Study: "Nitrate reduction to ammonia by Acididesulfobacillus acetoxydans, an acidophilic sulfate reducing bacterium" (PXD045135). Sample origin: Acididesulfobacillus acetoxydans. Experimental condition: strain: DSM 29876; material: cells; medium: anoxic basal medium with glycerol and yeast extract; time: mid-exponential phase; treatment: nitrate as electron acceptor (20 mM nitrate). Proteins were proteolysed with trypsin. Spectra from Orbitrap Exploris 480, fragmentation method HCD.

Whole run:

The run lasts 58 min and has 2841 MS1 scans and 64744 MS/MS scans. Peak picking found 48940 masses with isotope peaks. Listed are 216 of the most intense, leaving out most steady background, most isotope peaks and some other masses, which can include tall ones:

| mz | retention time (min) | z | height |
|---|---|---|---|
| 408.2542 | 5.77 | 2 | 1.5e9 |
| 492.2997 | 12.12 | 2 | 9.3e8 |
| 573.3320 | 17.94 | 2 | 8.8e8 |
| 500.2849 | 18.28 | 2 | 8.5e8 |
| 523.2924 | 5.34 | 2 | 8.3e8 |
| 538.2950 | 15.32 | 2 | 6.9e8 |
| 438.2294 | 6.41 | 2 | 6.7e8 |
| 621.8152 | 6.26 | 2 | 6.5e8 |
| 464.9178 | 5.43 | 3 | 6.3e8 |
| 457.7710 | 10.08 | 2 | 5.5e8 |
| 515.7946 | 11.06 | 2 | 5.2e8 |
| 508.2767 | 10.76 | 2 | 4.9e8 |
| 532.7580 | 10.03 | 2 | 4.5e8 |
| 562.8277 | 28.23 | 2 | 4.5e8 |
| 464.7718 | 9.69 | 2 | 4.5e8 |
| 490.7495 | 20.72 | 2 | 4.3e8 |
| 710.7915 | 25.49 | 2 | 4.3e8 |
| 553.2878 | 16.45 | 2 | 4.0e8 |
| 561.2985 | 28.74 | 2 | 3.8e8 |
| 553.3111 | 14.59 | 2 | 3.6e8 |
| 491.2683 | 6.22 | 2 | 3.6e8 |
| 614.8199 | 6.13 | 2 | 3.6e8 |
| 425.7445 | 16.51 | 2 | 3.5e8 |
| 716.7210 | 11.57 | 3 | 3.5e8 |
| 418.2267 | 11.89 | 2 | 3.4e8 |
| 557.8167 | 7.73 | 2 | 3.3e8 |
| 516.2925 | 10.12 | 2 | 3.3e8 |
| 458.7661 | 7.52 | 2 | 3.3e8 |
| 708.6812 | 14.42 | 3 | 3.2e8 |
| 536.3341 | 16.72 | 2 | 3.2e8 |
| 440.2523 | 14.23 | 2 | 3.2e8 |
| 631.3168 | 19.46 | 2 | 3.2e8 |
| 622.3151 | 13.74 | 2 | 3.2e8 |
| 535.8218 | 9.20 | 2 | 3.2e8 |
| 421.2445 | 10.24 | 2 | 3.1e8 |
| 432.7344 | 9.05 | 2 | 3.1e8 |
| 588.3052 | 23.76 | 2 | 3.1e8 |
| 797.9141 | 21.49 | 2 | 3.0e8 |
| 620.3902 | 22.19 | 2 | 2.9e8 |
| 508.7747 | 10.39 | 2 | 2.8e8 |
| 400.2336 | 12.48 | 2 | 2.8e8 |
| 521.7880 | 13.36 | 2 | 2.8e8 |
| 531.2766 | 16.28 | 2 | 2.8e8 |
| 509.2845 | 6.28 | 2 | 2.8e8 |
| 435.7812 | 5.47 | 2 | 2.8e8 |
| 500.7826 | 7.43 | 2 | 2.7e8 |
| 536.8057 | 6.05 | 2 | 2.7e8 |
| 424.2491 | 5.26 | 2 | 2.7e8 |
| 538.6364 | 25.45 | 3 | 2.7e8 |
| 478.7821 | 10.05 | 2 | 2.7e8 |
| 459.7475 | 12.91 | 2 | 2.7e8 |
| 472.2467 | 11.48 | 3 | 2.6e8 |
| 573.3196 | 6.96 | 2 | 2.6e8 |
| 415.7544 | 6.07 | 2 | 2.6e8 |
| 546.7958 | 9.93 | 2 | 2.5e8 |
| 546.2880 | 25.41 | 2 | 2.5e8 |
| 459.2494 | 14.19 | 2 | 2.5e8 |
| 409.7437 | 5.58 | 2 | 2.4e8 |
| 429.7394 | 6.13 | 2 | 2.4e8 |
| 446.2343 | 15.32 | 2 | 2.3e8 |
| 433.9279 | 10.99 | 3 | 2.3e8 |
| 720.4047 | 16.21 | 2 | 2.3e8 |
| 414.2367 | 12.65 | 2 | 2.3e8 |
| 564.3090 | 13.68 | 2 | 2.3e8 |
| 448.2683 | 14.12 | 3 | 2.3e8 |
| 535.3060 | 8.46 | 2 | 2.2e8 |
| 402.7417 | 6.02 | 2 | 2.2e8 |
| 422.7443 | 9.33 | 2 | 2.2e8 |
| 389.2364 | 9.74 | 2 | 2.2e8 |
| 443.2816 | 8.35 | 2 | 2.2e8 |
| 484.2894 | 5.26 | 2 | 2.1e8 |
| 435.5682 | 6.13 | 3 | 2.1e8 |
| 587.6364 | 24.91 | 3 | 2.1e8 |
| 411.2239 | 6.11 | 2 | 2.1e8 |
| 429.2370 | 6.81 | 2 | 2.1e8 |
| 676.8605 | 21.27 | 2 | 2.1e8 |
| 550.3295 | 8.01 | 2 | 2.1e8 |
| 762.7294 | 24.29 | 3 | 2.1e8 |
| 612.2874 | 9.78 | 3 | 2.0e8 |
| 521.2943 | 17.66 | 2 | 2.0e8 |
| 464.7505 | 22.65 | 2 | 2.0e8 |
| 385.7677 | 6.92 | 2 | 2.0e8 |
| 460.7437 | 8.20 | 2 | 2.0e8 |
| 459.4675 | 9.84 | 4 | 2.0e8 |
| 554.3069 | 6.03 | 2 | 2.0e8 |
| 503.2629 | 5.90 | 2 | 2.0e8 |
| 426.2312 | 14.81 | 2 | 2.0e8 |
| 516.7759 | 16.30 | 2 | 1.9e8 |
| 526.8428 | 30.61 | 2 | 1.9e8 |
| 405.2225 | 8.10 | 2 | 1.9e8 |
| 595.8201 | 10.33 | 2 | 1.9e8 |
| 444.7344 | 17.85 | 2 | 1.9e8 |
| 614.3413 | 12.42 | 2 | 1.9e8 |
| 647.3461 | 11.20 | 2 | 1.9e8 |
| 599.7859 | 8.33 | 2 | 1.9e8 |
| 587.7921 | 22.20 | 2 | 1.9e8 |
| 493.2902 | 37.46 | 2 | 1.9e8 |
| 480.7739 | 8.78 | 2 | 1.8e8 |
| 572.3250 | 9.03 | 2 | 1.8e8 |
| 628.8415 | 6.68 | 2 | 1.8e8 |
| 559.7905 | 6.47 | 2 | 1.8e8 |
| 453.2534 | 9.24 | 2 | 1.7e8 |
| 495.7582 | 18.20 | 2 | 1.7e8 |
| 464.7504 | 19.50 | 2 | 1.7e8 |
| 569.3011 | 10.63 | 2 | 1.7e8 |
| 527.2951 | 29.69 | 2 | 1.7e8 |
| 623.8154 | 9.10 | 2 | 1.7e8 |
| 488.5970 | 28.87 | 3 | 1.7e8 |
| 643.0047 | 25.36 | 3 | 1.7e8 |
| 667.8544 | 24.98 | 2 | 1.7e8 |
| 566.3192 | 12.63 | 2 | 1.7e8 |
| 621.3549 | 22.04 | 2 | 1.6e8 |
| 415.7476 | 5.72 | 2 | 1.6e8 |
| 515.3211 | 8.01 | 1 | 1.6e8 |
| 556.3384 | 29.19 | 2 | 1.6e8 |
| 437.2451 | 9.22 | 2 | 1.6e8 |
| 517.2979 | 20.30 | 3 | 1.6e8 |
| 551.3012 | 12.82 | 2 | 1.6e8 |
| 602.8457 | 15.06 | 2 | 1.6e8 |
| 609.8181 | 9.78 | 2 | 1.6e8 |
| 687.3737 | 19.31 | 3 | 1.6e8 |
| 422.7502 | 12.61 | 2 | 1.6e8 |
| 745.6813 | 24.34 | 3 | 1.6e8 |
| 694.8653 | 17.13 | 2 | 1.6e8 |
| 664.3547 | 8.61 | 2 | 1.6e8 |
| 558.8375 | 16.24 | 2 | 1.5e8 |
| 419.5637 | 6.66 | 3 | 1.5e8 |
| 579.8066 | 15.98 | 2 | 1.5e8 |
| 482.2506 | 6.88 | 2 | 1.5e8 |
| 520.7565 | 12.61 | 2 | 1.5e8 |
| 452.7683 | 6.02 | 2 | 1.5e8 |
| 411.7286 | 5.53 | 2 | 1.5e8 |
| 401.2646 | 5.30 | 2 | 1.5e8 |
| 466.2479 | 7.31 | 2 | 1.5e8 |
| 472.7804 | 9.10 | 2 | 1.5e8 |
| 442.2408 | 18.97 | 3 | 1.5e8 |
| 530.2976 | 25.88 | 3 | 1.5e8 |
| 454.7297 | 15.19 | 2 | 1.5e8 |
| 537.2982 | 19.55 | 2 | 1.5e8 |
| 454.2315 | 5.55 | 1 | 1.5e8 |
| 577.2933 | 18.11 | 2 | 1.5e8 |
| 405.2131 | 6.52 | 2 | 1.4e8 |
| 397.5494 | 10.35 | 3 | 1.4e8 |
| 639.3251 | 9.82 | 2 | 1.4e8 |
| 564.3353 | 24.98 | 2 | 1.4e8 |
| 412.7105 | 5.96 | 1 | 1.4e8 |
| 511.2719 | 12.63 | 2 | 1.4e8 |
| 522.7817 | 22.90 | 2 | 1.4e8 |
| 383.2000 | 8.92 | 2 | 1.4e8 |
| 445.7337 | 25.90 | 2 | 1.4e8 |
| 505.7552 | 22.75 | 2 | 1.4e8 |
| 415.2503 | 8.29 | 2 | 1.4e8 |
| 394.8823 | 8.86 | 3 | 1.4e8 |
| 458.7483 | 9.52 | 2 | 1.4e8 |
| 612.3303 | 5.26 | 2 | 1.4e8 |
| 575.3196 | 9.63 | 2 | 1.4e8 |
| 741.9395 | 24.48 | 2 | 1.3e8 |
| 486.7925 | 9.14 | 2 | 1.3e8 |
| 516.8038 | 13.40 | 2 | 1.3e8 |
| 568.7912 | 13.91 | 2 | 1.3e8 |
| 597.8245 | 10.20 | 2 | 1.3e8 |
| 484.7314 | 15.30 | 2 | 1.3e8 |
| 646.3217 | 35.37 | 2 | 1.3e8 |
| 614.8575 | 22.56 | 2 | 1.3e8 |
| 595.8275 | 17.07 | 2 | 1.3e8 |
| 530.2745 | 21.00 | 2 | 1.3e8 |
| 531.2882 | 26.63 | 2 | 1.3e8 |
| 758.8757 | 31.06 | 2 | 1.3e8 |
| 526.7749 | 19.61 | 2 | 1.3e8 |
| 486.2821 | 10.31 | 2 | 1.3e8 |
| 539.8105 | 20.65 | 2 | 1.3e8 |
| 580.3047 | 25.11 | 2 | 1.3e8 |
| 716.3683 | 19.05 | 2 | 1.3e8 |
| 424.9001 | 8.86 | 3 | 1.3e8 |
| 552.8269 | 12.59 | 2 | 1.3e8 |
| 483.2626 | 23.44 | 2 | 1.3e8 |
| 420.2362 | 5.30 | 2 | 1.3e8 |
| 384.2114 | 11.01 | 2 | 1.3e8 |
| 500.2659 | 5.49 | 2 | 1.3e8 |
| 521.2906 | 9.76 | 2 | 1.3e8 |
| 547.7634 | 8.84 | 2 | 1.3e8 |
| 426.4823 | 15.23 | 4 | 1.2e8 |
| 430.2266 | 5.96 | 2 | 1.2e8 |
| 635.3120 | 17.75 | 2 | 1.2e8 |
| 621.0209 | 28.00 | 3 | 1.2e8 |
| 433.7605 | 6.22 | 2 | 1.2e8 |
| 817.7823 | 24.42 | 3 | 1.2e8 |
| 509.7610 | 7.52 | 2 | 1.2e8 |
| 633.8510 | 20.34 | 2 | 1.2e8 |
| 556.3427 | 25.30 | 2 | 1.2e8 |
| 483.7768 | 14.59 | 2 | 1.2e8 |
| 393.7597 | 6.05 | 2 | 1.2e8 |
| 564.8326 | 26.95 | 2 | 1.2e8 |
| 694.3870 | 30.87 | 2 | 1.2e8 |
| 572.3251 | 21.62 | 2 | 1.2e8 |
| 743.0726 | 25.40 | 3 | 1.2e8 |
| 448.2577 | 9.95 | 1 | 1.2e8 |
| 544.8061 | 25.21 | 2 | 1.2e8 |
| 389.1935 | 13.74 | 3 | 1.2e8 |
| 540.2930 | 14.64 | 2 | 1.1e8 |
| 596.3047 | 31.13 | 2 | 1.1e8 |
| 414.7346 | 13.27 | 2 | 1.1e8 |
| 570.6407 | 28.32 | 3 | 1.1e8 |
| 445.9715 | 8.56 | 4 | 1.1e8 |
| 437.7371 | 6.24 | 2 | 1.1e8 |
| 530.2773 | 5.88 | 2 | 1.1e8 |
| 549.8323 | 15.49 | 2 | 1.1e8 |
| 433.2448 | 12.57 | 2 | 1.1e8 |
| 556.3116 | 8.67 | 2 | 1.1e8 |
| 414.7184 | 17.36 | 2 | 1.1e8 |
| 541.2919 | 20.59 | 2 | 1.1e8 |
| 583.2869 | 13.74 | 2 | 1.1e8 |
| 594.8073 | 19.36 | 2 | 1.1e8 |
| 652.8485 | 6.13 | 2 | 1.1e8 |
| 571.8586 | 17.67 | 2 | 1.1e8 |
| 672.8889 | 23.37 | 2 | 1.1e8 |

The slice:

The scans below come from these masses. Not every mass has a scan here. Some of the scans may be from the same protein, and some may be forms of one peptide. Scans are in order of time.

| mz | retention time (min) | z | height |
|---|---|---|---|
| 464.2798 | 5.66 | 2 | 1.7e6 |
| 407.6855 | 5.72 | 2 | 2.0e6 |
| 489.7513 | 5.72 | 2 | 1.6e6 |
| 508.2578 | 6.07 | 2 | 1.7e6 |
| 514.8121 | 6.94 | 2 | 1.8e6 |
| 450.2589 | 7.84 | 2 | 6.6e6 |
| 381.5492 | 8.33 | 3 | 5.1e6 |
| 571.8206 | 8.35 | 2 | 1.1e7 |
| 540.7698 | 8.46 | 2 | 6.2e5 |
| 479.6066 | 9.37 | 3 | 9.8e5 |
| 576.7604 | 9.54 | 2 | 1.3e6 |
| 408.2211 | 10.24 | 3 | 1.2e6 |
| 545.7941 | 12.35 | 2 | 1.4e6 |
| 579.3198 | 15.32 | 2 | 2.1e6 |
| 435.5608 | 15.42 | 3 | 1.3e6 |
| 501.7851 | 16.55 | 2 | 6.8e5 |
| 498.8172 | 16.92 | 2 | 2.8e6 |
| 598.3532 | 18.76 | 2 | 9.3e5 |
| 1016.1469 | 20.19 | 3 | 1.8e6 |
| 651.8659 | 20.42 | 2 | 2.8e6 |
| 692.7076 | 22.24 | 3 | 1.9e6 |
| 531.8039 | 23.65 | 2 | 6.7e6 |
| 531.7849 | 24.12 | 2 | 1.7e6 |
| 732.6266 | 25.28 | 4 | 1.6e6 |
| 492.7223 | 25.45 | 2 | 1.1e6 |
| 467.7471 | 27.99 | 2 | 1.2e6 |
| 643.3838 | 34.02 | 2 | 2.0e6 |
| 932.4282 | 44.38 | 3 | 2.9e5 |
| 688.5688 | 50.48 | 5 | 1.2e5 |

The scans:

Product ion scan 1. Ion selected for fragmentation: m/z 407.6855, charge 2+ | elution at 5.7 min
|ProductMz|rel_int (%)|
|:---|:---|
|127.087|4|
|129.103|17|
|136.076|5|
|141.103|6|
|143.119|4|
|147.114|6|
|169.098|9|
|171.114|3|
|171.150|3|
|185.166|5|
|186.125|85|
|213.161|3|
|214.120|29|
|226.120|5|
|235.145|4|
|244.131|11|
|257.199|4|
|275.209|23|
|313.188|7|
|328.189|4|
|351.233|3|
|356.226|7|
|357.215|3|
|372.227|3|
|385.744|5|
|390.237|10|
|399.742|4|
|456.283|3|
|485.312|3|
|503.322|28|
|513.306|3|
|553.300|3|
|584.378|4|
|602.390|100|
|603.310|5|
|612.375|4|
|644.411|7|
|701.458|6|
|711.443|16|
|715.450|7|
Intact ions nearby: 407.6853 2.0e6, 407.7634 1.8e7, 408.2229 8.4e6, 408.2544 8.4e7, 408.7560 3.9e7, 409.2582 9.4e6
Assignments: none
Match: GGDSHWR, low
Protein: ACT domain-containing protein (DEACI_0380, A0A8S0Y3W8), if the peptide is right

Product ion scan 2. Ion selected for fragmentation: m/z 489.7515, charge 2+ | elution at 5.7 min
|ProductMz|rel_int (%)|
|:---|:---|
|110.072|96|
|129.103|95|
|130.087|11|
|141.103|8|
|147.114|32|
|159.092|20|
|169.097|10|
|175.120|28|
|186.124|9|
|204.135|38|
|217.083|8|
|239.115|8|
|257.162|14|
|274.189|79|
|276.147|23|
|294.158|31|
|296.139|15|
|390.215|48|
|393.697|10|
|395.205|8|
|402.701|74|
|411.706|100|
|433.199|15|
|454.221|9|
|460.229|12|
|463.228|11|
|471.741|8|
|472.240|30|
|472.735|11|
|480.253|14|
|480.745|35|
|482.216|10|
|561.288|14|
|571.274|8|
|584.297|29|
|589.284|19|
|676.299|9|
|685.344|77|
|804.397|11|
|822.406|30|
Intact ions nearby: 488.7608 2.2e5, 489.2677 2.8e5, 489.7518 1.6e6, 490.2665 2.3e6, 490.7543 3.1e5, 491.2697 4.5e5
Assignments: y1 +K = 147.114, y2 +G = 204.135, y3 +W = 390.215, y5 +GH = 584.297, y6 +T = 685.344, y7 +H = 822.406, y7++ = 411.706, b3 +GVH = 294.158, b4 +T = 395.205, b6 +GH = 589.284, y1-NH3 = 130.087, y2-H2O = 186.124, y7-H2O = 804.397, y7-H2O++ = 402.701, b3-H2O = 276.147, b6-H2O = 571.274, a2 = 129.103, a6 = 561.288, prec-H2O++ = 480.745, HT internal = 239.115, HTG internal = 296.139, HTGH internal = 433.199, TGHW internal = 482.216, imm. H = 110.072, imm. W = 159.092
Match: GVHTGHWGK, high
Protein: DegT/DnrJ/EryC1/StrS aminotransferase family (DEACI_2050, A0A8S0W5I8)

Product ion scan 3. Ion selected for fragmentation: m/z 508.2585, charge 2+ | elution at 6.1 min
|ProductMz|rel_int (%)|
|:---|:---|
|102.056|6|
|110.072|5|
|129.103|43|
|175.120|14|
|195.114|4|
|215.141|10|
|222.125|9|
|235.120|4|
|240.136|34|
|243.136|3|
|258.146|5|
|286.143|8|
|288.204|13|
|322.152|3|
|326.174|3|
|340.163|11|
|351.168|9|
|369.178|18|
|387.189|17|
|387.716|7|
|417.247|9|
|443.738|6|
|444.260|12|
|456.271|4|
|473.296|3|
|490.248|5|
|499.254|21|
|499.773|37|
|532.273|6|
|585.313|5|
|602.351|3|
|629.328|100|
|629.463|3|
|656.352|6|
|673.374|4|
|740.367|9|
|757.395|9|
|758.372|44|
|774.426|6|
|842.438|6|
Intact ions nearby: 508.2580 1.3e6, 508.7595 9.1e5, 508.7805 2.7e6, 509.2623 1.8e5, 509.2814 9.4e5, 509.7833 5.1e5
Assignments: y1 +R = 175.120, y2 +I = 288.204, y3 +E = 417.247, y4 +D = 532.273, y5 +P = 629.328, y6 +E = 758.372, y7++ +K = 443.738, b2 +EK = 258.146, b3 +E = 387.189, y6-H2O = 740.367, b2-H2O = 240.136, b3-H2O = 369.178, a1 = 102.056, prec-H2O++ = 499.254
Match: EKEPDEIR, high
Protein: Exonuclease SbcCD, C subunit (DEACI_0471, A0A8S0X548)
Likely co-fragmented peptide: ELTAEAARR, charge 2, m/z 508.78; its peaks: b2 = 243.136, y4 = 473.296, y6 = 673.374, y7 = 774.426, b8 = 842.438

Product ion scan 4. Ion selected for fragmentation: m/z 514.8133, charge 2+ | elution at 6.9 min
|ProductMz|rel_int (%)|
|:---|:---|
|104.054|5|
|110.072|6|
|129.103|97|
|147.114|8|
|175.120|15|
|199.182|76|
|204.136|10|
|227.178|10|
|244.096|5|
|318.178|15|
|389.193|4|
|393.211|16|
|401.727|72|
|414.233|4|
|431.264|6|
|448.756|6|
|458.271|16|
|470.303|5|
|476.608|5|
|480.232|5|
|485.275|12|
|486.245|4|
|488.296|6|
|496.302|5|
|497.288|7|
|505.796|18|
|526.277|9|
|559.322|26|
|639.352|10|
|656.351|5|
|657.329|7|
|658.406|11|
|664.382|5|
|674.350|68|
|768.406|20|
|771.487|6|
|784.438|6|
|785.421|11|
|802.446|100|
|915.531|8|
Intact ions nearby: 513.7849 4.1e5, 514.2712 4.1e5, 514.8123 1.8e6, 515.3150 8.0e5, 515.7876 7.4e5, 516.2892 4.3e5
Assignments: y1 +K = 147.114, y2 +G = 204.136, y3 +N = 318.178, y4 +I = 431.264, y6 +GA = 559.322, y7 +D = 674.350, y8 +K = 802.446, y8++ = 401.727, y9 +I = 915.531, y9++ = 458.271, b2 +LI = 227.178, b4 +KD = 470.303, y1-H2O = 129.103, y4-NH3 = 414.233, y5-NH3 = 485.275, y7-NH3 = 657.329, y8-H2O = 784.438, y8-NH3 = 785.421, y8-NH3++ = 393.211, a2 = 199.182, DGA internal = 244.096
Match: LIKDGAINGK, high
Protein: Glutathione-binding protein GsiB (DEACI_3785, A0A8S0X7J9)

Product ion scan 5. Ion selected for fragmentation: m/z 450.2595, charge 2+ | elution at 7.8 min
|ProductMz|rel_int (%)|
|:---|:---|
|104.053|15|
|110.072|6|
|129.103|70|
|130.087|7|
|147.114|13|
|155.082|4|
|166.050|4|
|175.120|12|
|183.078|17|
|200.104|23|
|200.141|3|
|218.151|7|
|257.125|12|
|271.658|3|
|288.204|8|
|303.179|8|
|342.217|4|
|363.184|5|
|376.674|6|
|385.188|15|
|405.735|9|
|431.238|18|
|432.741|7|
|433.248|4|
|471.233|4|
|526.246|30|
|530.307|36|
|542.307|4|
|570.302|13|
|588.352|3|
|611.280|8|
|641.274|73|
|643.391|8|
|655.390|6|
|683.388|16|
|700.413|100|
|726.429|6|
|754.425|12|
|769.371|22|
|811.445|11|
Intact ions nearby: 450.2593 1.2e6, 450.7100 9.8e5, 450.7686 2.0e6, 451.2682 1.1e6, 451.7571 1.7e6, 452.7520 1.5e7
Assignments: y1 +R = 175.120, y3 +AG = 303.179, y4 +Q = 431.238, y5 +V = 530.307, y6 +L = 643.391, y7 +G = 700.413, b2 +AQ = 200.104, b3 +G = 257.125, y7-NH3 = 683.388, y8-NH3 = 811.445, b2-NH3 = 183.078
Match: AQGLVQAGR, high
Protein: Exonuclease SbcCD, C subunit (DEACI_0471, A0A8S0X548)
Likely co-fragmented peptide: MKDYGMR, charge 2, m/z 450.71; its peaks: y3 = 363.184, y4 = 526.246, y5 = 641.274, y6 = 769.371

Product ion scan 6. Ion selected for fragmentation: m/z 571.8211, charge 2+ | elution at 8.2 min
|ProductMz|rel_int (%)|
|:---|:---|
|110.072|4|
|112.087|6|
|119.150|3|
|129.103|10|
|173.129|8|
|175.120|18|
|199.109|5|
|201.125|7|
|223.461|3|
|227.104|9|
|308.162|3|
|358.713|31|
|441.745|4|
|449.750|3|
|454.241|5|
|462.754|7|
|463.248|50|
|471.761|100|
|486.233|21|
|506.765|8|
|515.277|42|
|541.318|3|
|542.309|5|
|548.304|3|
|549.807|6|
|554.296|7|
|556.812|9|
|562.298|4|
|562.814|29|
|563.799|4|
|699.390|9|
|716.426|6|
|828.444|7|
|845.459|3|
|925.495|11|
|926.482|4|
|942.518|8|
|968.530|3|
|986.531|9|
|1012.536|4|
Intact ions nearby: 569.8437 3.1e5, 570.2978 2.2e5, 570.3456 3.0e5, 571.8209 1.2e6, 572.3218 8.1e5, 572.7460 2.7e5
Assignments: y1 +R = 175.120, y6 = 716.426, y6++ = 358.713, y7 +E = 845.459, y8 +P = 942.518, y8++ = 471.761, y9++ +S = 515.277, b2 +LS = 201.125, b9 = 968.530, y4-NH3 = 541.318, y6-NH3 = 699.390, y7-NH3 = 828.444, y8-NH3 = 925.495, y8-H2O++ = 462.754, y8-NH3++ = 463.248, y9-NH3 = 1012.536, y9-NH3++ = 506.765, a2 = 173.129, prec-H2O++ = 562.814, PE-CO internal = 199.109, PE internal = 227.104, imm. R-NH3 = 112.087
Match: LSPEGTINRR, high
Protein: DegT/DnrJ/EryC1/StrS aminotransferase family (DEACI_2050, A0A8S0W5I8)

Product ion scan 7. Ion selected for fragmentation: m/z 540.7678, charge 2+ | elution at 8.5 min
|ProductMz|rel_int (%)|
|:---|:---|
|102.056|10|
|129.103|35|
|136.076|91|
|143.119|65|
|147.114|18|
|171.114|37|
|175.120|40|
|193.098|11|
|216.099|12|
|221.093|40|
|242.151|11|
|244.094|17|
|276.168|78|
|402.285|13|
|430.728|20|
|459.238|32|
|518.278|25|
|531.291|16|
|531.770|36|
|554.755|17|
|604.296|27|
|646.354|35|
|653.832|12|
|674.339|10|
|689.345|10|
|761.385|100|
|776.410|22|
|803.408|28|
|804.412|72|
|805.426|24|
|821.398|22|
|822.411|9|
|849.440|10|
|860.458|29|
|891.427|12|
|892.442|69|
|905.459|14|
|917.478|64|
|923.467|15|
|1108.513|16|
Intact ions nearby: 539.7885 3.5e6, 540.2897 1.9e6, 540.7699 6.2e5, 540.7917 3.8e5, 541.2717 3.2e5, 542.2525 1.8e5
Assignments: y1 +K = 147.114, y3 +VR = 402.285, y5 +DE = 646.354, y6 +D = 761.385, y7 +V = 860.458, y7++ = 430.728, y8 +G = 917.478, y8++ = 459.238, b2 +YG = 221.093, y1-H2O = 129.103, a2 = 193.098, prec-H2O++ = 531.770, imm. E = 102.056, imm. Y = 136.076
Match: YGVDDEVRK, fairly high
Protein: Ribonuclease G (DEACI_1220, A0ABP1XDB1)

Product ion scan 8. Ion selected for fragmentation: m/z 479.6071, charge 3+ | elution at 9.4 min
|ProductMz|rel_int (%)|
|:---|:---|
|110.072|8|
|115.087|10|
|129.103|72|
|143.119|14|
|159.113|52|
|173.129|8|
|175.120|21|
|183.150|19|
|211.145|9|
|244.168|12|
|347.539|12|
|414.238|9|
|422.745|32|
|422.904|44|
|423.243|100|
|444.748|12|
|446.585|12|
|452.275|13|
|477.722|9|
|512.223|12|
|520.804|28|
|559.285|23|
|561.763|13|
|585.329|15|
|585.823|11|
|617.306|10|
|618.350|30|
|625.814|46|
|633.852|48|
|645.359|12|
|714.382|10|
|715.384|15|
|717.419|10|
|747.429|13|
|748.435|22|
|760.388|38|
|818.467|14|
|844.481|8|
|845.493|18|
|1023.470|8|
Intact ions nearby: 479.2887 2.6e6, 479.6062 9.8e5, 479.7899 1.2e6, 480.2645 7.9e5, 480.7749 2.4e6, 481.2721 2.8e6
Assignments: y1 +R = 175.120, y8++ = 452.275, y9++ +H = 520.804, y10++ +E = 585.329, y11++ +P = 633.852, y11+++ = 422.904, y12+++ +A = 446.585, a2 = 143.119, imm. H = 110.072
Match: VAPEHVSSSVLRR, fairly high
Protein: UPF0313 protein CPE1196 (DEACI_0377, A0A8S0WH78)

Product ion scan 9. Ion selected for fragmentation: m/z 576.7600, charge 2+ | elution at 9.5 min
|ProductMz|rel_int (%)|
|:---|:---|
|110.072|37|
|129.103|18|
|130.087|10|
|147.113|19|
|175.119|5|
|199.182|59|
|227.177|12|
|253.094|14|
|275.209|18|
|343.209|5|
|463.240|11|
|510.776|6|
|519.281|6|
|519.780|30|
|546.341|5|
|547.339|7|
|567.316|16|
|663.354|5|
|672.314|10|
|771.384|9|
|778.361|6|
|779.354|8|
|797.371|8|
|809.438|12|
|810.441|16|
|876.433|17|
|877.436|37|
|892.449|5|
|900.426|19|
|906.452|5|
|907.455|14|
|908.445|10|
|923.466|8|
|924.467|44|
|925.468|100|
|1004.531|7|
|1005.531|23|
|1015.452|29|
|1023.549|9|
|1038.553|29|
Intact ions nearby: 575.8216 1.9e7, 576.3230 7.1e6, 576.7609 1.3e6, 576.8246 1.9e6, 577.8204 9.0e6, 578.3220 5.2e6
Assignments: y1 +R = 175.119, y5 = 672.314, y6 +V = 771.384, y7 +E = 900.426, y8 +D = 1015.452, b2 +HD = 253.094, imm. H = 110.072
Match: HDEVGYNYR, high
Protein: DegT/DnrJ/EryC1/StrS aminotransferase family (DEACI_2050, A0A8S0W5I8)

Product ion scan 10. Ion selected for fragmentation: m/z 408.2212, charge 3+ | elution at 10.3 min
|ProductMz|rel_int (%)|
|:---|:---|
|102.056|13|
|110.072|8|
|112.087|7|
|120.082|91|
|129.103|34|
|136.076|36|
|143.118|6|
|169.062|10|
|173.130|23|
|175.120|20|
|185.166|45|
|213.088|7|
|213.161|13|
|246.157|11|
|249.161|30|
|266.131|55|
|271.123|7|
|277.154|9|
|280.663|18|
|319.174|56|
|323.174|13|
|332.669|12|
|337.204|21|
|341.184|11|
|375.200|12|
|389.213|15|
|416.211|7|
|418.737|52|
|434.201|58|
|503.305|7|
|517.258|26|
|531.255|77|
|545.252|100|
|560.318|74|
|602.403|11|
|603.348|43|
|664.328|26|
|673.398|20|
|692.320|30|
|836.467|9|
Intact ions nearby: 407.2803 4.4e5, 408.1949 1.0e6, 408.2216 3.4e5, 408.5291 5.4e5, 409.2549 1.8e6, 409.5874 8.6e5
Assignments: y1 +R = 175.120, y2 +A = 246.157, y3 +E = 375.200, y5 +GK = 560.318, y5++ = 280.663, y6 +I = 673.398, y6++ = 337.204, y7 +Y = 836.467, y7++ = 418.737, b2-H2O = 169.062, a1 = 102.056, imm. R-NH3 = 112.087, imm. Y = 136.076
Match: EGSIYIGKEAR, high
Protein: Exonuclease SbcCD, C subunit (DEACI_0471, A0A8S0X548)
Likely co-fragmented peptide: MRAGEFPDGSR, charge 3, m/z 408.19; its peaks: y3 = 319.174, b4 = 416.211, y4 = 434.201, y5 = 531.255, b5 = 545.252, b6 = 692.320

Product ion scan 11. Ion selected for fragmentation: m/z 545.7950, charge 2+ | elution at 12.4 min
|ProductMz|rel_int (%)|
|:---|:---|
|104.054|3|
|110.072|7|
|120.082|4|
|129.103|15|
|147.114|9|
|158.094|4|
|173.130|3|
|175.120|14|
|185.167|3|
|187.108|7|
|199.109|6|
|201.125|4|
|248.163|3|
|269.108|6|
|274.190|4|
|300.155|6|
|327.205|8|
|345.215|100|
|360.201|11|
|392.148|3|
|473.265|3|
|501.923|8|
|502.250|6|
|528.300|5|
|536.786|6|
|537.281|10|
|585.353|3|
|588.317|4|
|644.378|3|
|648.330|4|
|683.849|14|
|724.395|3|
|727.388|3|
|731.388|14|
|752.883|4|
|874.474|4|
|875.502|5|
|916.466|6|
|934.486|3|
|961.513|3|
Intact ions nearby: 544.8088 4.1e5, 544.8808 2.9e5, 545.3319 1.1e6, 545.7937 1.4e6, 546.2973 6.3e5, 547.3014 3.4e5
Assignments: y1 +R = 175.120, y3 +AN = 360.201, y5 +LD = 588.317, b7 = 731.388, b9 +AN = 916.466, y1-NH3 = 158.094, y6-NH3 = 727.388, prec-H2O++ = 536.786, prec-NH3++ = 537.281, LDA internal = 300.155, imm. F = 120.082
Match: AGAFRLDANR, fairly high
Protein: Flagella basal body rod protein (DEACI_0211, A0A8S0X6Z6)

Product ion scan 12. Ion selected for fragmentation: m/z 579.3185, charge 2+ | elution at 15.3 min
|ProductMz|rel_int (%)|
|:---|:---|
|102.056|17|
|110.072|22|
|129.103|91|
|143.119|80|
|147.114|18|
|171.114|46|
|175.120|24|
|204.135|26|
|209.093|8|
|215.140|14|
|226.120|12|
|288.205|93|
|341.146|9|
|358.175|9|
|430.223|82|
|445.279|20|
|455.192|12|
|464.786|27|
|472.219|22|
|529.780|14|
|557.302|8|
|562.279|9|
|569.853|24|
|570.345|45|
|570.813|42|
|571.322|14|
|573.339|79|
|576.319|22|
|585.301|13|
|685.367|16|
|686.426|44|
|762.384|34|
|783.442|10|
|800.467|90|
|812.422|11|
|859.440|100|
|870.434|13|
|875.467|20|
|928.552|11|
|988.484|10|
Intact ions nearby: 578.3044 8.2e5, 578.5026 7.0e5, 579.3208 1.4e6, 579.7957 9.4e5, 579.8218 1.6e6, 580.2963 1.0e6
Assignments: y1 +R = 175.120, y2 +L = 288.205, y5 +GLD = 573.339, y6 +I = 686.426, y7 +N = 800.467, y8++ +K = 464.786, b3 +NDK = 358.175, b4 +N = 472.219, b5 +I = 585.301, b8 +GLD = 870.434, y7-NH3 = 783.442, b3-NH3 = 341.146, b4-NH3 = 455.192, prec-NH3++ = 570.813
Match: NDKNIGLDLR, high
Protein: DegT/DnrJ/EryC1/StrS aminotransferase family (DEACI_2050, A0A8S0W5I8)

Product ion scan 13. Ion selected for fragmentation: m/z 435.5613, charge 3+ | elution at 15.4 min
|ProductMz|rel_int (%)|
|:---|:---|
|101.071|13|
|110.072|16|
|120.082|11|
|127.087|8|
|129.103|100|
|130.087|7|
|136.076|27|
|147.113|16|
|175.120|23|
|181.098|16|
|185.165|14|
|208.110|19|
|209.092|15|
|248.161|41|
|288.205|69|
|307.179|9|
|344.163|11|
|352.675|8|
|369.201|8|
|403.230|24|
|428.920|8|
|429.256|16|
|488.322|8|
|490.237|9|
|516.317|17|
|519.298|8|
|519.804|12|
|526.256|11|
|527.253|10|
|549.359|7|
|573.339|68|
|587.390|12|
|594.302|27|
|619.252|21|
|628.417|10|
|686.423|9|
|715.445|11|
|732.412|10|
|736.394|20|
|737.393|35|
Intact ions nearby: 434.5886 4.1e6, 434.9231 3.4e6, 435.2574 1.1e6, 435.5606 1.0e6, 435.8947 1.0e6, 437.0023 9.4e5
Relative to scan 12, this peptide measures about 147.04 Da heavier. Recurring here: that scan's y1, y2, y5 and y6. Shifted by that mass: scan 12's b4 to 619.252 (b5 here).
Assignments: y1 +R = 175.120, y2 +L = 288.205, y3 +D = 403.230, y4 +L = 516.317, y5 +G = 573.339, y6 +I = 686.423, b5 = 619.252
Match: M[+15.9949]NDKNIGLDLR, high
Protein: DegT/DnrJ/EryC1/StrS aminotransferase family (DEACI_2050, A0A8S0W5I8)

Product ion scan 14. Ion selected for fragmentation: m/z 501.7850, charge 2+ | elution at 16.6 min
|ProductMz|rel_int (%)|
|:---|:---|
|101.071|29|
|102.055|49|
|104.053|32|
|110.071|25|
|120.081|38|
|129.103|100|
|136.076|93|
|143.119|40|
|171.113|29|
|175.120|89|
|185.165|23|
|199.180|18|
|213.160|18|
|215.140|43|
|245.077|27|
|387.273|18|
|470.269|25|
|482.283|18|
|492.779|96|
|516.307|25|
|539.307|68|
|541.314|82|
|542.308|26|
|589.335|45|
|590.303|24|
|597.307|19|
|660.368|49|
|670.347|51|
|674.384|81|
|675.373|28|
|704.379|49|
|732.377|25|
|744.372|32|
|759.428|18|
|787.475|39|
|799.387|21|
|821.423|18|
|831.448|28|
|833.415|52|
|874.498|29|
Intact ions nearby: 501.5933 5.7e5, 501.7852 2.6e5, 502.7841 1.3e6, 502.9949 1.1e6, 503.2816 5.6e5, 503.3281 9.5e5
Assignments: y1 +R = 175.120, y3 +LV = 387.273, y4 +E = 516.307, y6 +GT = 674.384, y7 +L = 787.475, y8 +S = 874.498, a1 = 101.071, prec-H2O++ = 492.779, imm. E = 102.055
Match: QSLGTELVR, high
Protein: Exonuclease SbcCD, C subunit (DEACI_0471, A0A8S0X548)

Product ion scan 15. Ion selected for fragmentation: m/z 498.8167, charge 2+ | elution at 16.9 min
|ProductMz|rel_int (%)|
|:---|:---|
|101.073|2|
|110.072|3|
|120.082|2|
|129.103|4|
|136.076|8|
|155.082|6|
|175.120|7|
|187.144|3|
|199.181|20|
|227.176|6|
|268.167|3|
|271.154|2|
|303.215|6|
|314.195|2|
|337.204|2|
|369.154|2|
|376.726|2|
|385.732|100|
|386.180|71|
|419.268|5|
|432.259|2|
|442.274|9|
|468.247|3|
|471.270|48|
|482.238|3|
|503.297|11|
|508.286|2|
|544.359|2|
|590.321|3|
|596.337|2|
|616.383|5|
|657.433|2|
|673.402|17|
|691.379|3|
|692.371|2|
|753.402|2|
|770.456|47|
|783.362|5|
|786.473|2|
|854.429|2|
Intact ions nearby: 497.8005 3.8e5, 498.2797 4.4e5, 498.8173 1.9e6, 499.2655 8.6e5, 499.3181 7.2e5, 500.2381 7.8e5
Assignments: y1 +R = 175.120, y2 +K = 303.215, y5 +LAG = 544.359, y8++ +PEL = 442.274
Match: LPELLAGKR, medium; else LPLELAGKR, very low
Protein: DegT/DnrJ/EryC1/StrS aminotransferase family (DEACI_2050, A0A8S0W5I8), if the peptide is right

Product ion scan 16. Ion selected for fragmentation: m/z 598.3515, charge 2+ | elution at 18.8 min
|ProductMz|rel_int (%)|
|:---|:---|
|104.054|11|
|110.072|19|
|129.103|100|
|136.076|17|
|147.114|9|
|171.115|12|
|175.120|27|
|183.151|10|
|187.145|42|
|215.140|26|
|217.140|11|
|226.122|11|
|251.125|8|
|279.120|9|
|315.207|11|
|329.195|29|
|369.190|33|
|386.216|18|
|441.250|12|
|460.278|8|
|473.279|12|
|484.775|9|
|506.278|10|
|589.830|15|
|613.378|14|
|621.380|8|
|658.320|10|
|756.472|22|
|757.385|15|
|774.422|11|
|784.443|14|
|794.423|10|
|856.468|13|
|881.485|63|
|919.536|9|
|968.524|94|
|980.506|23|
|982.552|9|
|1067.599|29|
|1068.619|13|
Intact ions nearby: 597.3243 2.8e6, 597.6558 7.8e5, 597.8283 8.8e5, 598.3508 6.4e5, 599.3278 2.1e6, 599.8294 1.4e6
Assignments: y1 +R = 175.120, y5 = 621.380, y6 +Y = 784.443, y7 +P = 881.485, y7++ = 441.250, y8 +S = 968.524, y8++ = 484.775, y9 +V = 1067.599, b3 +KVS = 315.207, prec-NH3++ = 589.830, imm. Y = 136.076
Match: KVSPYYVLAR, high
Protein: Exonuclease SbcCD, C subunit (DEACI_0471, A0A8S0X548)

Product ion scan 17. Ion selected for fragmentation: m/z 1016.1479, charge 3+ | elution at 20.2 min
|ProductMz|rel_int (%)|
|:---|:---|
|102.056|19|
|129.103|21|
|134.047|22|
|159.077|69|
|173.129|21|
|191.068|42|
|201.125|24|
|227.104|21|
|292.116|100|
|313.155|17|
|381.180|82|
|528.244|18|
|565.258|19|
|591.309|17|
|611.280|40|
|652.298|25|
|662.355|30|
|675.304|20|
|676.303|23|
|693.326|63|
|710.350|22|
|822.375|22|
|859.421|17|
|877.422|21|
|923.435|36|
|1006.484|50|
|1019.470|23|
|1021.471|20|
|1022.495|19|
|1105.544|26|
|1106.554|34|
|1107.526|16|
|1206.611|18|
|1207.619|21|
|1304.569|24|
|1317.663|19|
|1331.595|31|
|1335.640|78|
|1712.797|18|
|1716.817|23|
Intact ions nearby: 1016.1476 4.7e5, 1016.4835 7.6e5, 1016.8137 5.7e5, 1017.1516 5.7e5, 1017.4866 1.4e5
Assignments: y1 +D = 134.047, y2 +G = 191.068, y3 +T = 292.116, y10 = 1019.470, y13 +PSQ = 1331.595, b5 = 591.309, b6 +A = 662.355, b9 +SQE = 1006.484, b10 +V = 1105.544, b11 +T = 1206.611, b12 +E = 1335.640, b8-H2O = 859.421, b12-H2O = 1317.663, PSQ internal = 313.155, EPGP internal = 381.180, PSSQQ internal = 528.244, imm. E = 102.056, b10 isotope = 1106.554, b11 isotope = 1207.619
Match: AIKDYASQEVTEPGPEPSQPSSQQTVTGD, fairly high
Protein: HTH-type transcriptional activator CmpR (DEACI_0236, A0A8S0WQX9)

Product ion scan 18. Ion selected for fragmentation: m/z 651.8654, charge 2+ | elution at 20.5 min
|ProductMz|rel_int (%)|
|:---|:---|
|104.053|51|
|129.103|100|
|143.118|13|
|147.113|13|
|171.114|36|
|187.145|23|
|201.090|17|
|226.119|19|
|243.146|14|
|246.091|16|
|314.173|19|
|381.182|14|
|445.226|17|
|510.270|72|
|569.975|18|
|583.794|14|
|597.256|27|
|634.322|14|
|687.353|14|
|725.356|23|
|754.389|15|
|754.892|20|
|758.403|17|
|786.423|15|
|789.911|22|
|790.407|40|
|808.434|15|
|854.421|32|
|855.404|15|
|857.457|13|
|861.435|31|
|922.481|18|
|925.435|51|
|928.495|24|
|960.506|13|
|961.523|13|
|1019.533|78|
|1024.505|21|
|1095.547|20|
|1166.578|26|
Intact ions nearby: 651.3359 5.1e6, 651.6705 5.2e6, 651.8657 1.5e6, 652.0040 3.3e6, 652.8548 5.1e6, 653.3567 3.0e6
Assignments: y4 = 510.270, y7 +GQI = 808.434, y8 +N = 922.481, y9 +P = 1019.533, b2 +VA = 171.114, a2 = 143.118
Match: VALPNGQIAYTR, fairly high
Protein: Flagella basal body rod protein (DEACI_0211, A0A8S0X6Z6)
Likely co-fragmented peptide: MNKAELVAAVAEKTDM[+15.9949]SK, charge 3, m/z 651.34; its peaks: y1 = 147.113, b2 = 246.091, y3 = 381.182, b4 = 445.226, y5 = 597.256, b6 = 687.353, y6 = 725.356, b7 = 786.423, b8 = 857.457, y8 = 925.435, b9 = 928.495, y9 = 1024.505, y10 = 1095.547, y11 = 1166.578

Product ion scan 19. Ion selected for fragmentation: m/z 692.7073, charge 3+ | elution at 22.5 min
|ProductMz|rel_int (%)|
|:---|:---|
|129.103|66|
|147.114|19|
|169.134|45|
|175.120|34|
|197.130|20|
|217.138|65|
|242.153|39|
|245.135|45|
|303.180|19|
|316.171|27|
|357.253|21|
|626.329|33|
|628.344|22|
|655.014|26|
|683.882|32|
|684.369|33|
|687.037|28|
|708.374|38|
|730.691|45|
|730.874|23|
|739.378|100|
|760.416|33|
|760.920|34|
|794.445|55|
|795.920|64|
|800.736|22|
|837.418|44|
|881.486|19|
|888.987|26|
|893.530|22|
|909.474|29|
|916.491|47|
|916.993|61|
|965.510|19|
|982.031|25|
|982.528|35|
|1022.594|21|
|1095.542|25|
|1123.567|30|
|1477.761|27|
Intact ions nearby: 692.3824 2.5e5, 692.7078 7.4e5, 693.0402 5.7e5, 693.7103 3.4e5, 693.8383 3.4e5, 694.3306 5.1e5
Assignments: y1 +R = 175.120, y2 +Q = 303.180, y5 +YLE = 708.374, y6 +E = 837.418, y7 +K = 965.510, y13++ = 760.416, y15++ +EK = 888.987, y17+++ +GE = 655.014, prec-NH3+++ = 687.037, y13++ isotope = 760.920
Match: LGEEKAGLLAEKEYLEQR, fairly high
Protein: Exonuclease SbcCD, C subunit (DEACI_0471, A0A8S0X548)

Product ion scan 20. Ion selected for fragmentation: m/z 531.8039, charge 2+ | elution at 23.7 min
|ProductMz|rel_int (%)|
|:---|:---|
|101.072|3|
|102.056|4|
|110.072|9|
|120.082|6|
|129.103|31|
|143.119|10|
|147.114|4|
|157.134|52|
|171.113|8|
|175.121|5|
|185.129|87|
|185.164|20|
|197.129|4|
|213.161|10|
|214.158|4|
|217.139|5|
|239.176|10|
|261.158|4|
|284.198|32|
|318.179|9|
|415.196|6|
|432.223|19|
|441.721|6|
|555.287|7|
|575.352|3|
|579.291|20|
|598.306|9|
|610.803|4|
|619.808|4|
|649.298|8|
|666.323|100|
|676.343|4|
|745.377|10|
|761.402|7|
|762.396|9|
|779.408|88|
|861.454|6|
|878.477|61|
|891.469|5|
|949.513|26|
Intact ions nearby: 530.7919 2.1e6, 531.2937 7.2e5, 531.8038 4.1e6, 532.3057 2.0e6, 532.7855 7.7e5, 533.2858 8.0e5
Assignments: y1 +K = 147.114, y2 +N = 261.158, y3 +G = 318.179, y4 +N = 432.223, y5 +F = 579.291, y6 +S = 666.323, y7 +L = 779.408, y8 +V = 878.477, y9 +A = 949.513, b2 +LA = 185.129, b3 +V = 284.198, y1-H2O = 129.103, y4-NH3 = 415.196, y6-NH3 = 649.298, y7-H2O = 761.402, y8-NH3 = 861.454, a2 = 157.134, AV-CO internal = 143.119, AV internal = 171.113, VL-CO internal = 185.164, VL internal = 213.161, imm. F = 120.082
Match: LAVLSFNGNK, high
Protein: DegT/DnrJ/EryC1/StrS aminotransferase family (DEACI_2050, A0A8S0W5I8)

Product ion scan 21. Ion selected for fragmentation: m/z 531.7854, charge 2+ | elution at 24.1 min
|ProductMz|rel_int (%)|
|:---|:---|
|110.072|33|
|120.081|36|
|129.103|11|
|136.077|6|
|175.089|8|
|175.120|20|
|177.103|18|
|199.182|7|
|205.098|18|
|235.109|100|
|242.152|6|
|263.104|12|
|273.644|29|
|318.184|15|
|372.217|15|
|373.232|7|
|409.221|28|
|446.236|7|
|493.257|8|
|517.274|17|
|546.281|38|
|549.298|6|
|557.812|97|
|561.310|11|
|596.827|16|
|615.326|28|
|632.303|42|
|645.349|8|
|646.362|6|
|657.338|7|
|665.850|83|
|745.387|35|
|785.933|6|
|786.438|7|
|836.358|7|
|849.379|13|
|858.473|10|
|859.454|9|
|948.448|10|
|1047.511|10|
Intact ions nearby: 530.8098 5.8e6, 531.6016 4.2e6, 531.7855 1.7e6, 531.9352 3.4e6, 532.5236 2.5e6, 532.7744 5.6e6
Assignments: y1 +R = 175.120, y4 +SSP = 446.236, y5 +A = 517.274, y6 +D = 632.303, y7 +L = 745.387, y8 +L = 858.473, b2 +GF = 205.098, b3 +L = 318.184, a2 = 177.103, imm. F = 120.081
Match: GFLLDASSPR, high
Protein: ACT domain-containing protein (DEACI_0380, A0A8S0Y3W8)

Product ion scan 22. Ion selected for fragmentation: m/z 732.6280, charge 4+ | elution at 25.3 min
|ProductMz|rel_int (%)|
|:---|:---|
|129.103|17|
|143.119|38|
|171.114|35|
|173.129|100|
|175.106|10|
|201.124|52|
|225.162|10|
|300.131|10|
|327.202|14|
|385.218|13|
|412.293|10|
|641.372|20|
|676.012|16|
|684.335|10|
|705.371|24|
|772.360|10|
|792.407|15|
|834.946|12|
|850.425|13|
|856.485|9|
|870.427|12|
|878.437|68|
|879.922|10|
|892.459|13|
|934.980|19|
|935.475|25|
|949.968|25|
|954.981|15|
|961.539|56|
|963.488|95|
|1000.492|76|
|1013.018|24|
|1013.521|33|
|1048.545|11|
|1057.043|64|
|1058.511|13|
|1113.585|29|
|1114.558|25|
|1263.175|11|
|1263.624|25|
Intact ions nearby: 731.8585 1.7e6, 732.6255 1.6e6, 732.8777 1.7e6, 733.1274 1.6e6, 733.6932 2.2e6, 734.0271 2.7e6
Assignments: y15++ = 834.946, y16++ +D = 892.459, y17++ +D = 949.968, y18++ +T = 1000.492, y19++ +L = 1057.043, y20++ +I = 1113.585, b2 +TV = 201.124, b26+++ = 870.427, y1-H2O = 129.103, b4-H2O = 385.218, b9-H2O = 684.335, a2 = 173.129
Match: TVTTGGGGAILTDDENLADRAQHLTTTAK, fairly high
Protein: DegT/DnrJ/EryC1/StrS aminotransferase family (DEACI_2050, A0A8S0W5I8)

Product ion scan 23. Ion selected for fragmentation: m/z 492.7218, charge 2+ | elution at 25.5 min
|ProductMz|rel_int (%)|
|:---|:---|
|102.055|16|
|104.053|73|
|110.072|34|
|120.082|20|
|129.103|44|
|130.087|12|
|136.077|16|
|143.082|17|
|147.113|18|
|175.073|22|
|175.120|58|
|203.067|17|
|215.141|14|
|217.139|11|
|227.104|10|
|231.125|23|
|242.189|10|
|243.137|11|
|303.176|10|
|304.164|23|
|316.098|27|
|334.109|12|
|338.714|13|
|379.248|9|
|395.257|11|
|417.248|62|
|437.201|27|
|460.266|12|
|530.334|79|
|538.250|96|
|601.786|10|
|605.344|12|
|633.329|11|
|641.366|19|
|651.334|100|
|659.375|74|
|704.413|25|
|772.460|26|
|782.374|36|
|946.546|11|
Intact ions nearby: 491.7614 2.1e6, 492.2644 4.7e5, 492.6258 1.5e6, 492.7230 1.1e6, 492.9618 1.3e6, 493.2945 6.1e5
Assignments: y1 +R = 175.120, y3 +MM = 437.201, y4 +T = 538.250, y5 +L = 651.334, y6 +M = 782.374, b2 +DS = 203.067, b3 +M = 334.109, y5-H2O = 633.329, b3-H2O = 316.098, a2 = 175.073, LT internal = 215.141, imm. M = 104.053
Match: DSMLTMMR, high
Protein: Glutathione-binding protein GsiB (DEACI_3785, A0A8S0X7J9)
Likely co-fragmented peptide: IKHPEVLEILER, charge 3, m/z 492.63; its peaks: b2 = 242.189, y2 = 304.164, b3 = 379.248, y3 = 417.248, y4 = 530.334, b5 = 605.344, y5 = 659.375, b6 = 704.413, y6 = 772.460, b8 = 946.546

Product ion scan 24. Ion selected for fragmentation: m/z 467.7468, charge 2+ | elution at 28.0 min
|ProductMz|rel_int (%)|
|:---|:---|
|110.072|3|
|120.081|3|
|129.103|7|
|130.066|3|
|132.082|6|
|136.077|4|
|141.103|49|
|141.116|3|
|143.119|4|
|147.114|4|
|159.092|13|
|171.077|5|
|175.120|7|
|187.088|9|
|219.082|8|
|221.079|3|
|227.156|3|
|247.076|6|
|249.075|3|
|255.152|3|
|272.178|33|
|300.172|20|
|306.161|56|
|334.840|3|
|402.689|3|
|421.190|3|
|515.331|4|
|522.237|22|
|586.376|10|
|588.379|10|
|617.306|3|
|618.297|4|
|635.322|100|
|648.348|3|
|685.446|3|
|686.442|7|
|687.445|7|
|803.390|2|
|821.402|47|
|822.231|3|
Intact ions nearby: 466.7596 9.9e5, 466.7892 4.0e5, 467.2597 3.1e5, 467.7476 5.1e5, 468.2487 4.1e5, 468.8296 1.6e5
Assignments: y1 +R = 175.120, y2 +M = 306.161, y3 +D = 421.190, y4 +T = 522.237, y5 +L = 635.322, y6 +W = 821.402, b2 +IW = 300.172, y5-H2O = 617.306, y5-NH3 = 618.297, y6-H2O = 803.390, y6-NH3++ = 402.689, a2 = 272.178, DM-CO internal = 219.082, DM internal = 247.076, imm. W = 159.092
Match: IWLTDMR, high
Protein: Acetate kinase (DEACI_2531, A0A8S0WZP9)

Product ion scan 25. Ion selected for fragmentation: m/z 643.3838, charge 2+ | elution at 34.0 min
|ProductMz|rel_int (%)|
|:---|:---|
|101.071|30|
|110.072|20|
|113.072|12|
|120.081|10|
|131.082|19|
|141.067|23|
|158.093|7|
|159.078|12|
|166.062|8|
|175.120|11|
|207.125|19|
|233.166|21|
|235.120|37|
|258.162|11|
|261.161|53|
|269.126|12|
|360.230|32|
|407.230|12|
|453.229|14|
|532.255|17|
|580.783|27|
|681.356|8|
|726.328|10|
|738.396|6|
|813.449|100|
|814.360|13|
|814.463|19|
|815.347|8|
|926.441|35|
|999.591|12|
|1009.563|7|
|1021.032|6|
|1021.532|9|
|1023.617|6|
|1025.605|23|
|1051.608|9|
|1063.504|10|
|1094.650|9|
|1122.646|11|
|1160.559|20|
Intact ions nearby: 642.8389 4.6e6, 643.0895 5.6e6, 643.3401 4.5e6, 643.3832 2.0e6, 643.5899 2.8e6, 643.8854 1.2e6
Assignments: y1 +R = 175.120, y7 = 813.449, y7++ = 407.230, y9 +VI = 1025.605, b2 +IF = 261.161, b3 +V = 360.230, y1-NH3 = 158.093, a2 = 233.166, imm. F = 120.081
Match: IFVIPVEEAIR, fairly high
Protein: Nitrogen regulatory protein P-II (DEACI_2356, A0A8S0W8B0)
Likely co-fragmented peptide: GTQAAVLVDRFHIPHISTGDMFR, charge 4, m/z 642.84; its peaks: b2 = 159.078, y3 = 453.229, y6 = 726.328, y8 = 926.441, y9 = 1063.504, y10 = 1160.559

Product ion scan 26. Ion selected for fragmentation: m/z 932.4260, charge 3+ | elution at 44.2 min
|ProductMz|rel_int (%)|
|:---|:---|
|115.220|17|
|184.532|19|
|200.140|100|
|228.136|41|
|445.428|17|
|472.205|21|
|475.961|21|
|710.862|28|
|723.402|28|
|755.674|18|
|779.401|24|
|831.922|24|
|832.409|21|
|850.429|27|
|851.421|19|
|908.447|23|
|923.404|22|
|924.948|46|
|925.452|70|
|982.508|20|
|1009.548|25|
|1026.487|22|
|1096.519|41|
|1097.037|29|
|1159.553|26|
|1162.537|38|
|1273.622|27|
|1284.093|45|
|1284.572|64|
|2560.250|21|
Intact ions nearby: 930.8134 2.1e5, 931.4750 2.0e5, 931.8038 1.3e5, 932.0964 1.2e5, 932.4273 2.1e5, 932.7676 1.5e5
Assignments: y7 = 779.401, y8 +E = 908.447, y11 +LN[+0.9840]H = 1273.622, y15++ = 832.409, y17++ +GE = 925.452, y21++ = 1162.537, y23++ +DE = 1284.572, b2 +NL = 228.136, b4 +DE = 472.205, a2 = 200.140
Match: NLDEMDDLGEATAFLN[+0.9840]HEVAASEFR, very low
Protein: Exonuclease SbcCD, C subunit (DEACI_0471, A0A8S0X548), if the peptide is right

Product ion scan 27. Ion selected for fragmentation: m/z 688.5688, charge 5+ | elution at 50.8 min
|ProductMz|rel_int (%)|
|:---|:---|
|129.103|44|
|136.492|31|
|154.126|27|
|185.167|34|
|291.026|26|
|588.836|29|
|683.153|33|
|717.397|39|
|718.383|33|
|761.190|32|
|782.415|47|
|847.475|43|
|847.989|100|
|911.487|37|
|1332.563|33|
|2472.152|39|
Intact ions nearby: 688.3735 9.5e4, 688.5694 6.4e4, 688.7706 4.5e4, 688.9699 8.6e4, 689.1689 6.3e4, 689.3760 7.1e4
Assignments: none
Match: none found

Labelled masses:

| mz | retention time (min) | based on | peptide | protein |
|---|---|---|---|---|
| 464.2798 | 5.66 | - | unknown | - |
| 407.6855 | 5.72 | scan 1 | GGDSHWR (uncertain) | ACT domain-containing protein (A0A8S0Y3W8), if the peptide is right |
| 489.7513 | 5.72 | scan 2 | GVHTGHWGK | DegT/DnrJ/EryC1/StrS aminotransferase family (A0A8S0W5I8) |
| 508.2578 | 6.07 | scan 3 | EKEPDEIR | Exonuclease SbcCD, C subunit (A0A8S0X548) |
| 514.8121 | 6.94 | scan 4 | LIKDGAINGK | Glutathione-binding protein GsiB (A0A8S0X7J9) |
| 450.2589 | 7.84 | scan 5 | AQGLVQAGR | Exonuclease SbcCD, C subunit (A0A8S0X548) |
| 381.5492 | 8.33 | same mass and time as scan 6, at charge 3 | LSPEGTINRR | DegT/DnrJ/EryC1/StrS aminotransferase family (A0A8S0W5I8) |
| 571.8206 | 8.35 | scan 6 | LSPEGTINRR | DegT/DnrJ/EryC1/StrS aminotransferase family (A0A8S0W5I8) |
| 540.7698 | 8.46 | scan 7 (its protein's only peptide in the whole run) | YGVDDEVRK | Ribonuclease G (A0ABP1XDB1) (rests on one peptide) |
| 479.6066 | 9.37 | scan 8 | VAPEHVSSSVLRR | UPF0313 protein CPE1196 (A0A8S0WH78) |
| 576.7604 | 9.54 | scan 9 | HDEVGYNYR | DegT/DnrJ/EryC1/StrS aminotransferase family (A0A8S0W5I8) |
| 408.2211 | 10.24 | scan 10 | EGSIYIGKEAR | Exonuclease SbcCD, C subunit (A0A8S0X548) |
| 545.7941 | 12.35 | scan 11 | AGAFRLDANR | Flagella basal body rod protein (A0A8S0X6Z6) |
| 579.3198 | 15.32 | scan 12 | NDKNIGLDLR | DegT/DnrJ/EryC1/StrS aminotransferase family (A0A8S0W5I8) |
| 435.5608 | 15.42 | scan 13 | M[+15.9949]NDKNIGLDLR | DegT/DnrJ/EryC1/StrS aminotransferase family (A0A8S0W5I8) |
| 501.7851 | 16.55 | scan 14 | QSLGTELVR | Exonuclease SbcCD, C subunit (A0A8S0X548) |
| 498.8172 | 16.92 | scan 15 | LPELLAGKR (uncertain) | DegT/DnrJ/EryC1/StrS aminotransferase family (A0A8S0W5I8), if the peptide is right |
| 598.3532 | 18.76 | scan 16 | KVSPYYVLAR | Exonuclease SbcCD, C subunit (A0A8S0X548) |
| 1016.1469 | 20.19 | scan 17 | AIKDYASQEVTEPGPEPSQPSSQQTVTGD | HTH-type transcriptional activator CmpR (A0A8S0WQX9) |
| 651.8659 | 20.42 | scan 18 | VALPNGQIAYTR | Flagella basal body rod protein (A0A8S0X6Z6) |
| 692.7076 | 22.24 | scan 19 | LGEEKAGLLAEKEYLEQR | Exonuclease SbcCD, C subunit (A0A8S0X548) |
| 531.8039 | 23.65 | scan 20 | LAVLSFNGNK | DegT/DnrJ/EryC1/StrS aminotransferase family (A0A8S0W5I8) |
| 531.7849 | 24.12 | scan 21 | GFLLDASSPR | ACT domain-containing protein (A0A8S0Y3W8) |
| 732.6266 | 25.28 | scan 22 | TVTTGGGGAILTDDENLADRAQHLTTTAK | DegT/DnrJ/EryC1/StrS aminotransferase family (A0A8S0W5I8) |
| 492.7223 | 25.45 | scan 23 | DSMLTMMR | Glutathione-binding protein GsiB (A0A8S0X7J9) |
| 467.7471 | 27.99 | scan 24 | IWLTDMR | Acetate kinase (A0A8S0WZP9) |
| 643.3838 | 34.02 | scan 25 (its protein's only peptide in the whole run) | IFVIPVEEAIR | Nitrogen regulatory protein P-II (A0A8S0W8B0) (rests on one peptide) |
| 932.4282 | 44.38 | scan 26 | NLDEMDDLGEATAFLN[+0.9840]HEVAASEFR (only a guess) | Exonuclease SbcCD, C subunit (A0A8S0X548), if the peptide is right |
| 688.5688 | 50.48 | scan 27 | unknown | - |

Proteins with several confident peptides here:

- Scans 2, 6, 9, 12, 13, 20 and 22: 7 peptides of DegT/DnrJ/EryC1/StrS aminotransferase family (DEACI_2050, A0A8S0W5I8). These scans cover residues 8-18, 155-164, 212-259 and 268-276 of its 406 residues. Scan 15 may belong here too.
- Scans 3, 5, 10, 14, 16 and 19: 6 peptides of Exonuclease SbcCD, C subunit (DEACI_0471, A0A8S0X548). These scans cover residues 277-285, 547-555, 740-750, 768-785, 1028-1035 and 1172-1181 of its 1453 residues. Scan 26 may belong here too.
- Scans 4 and 23: 2 peptides of Glutathione-binding protein GsiB (DEACI_3785, A0A8S0X7J9). These scans cover residues 216-225 and 600-607 of its 613 residues.
- Scans 11 and 18: 2 peptides of Flagella basal body rod protein (DEACI_0211, A0A8S0X6Z6). These scans cover residues 107-128 of its 267 residues.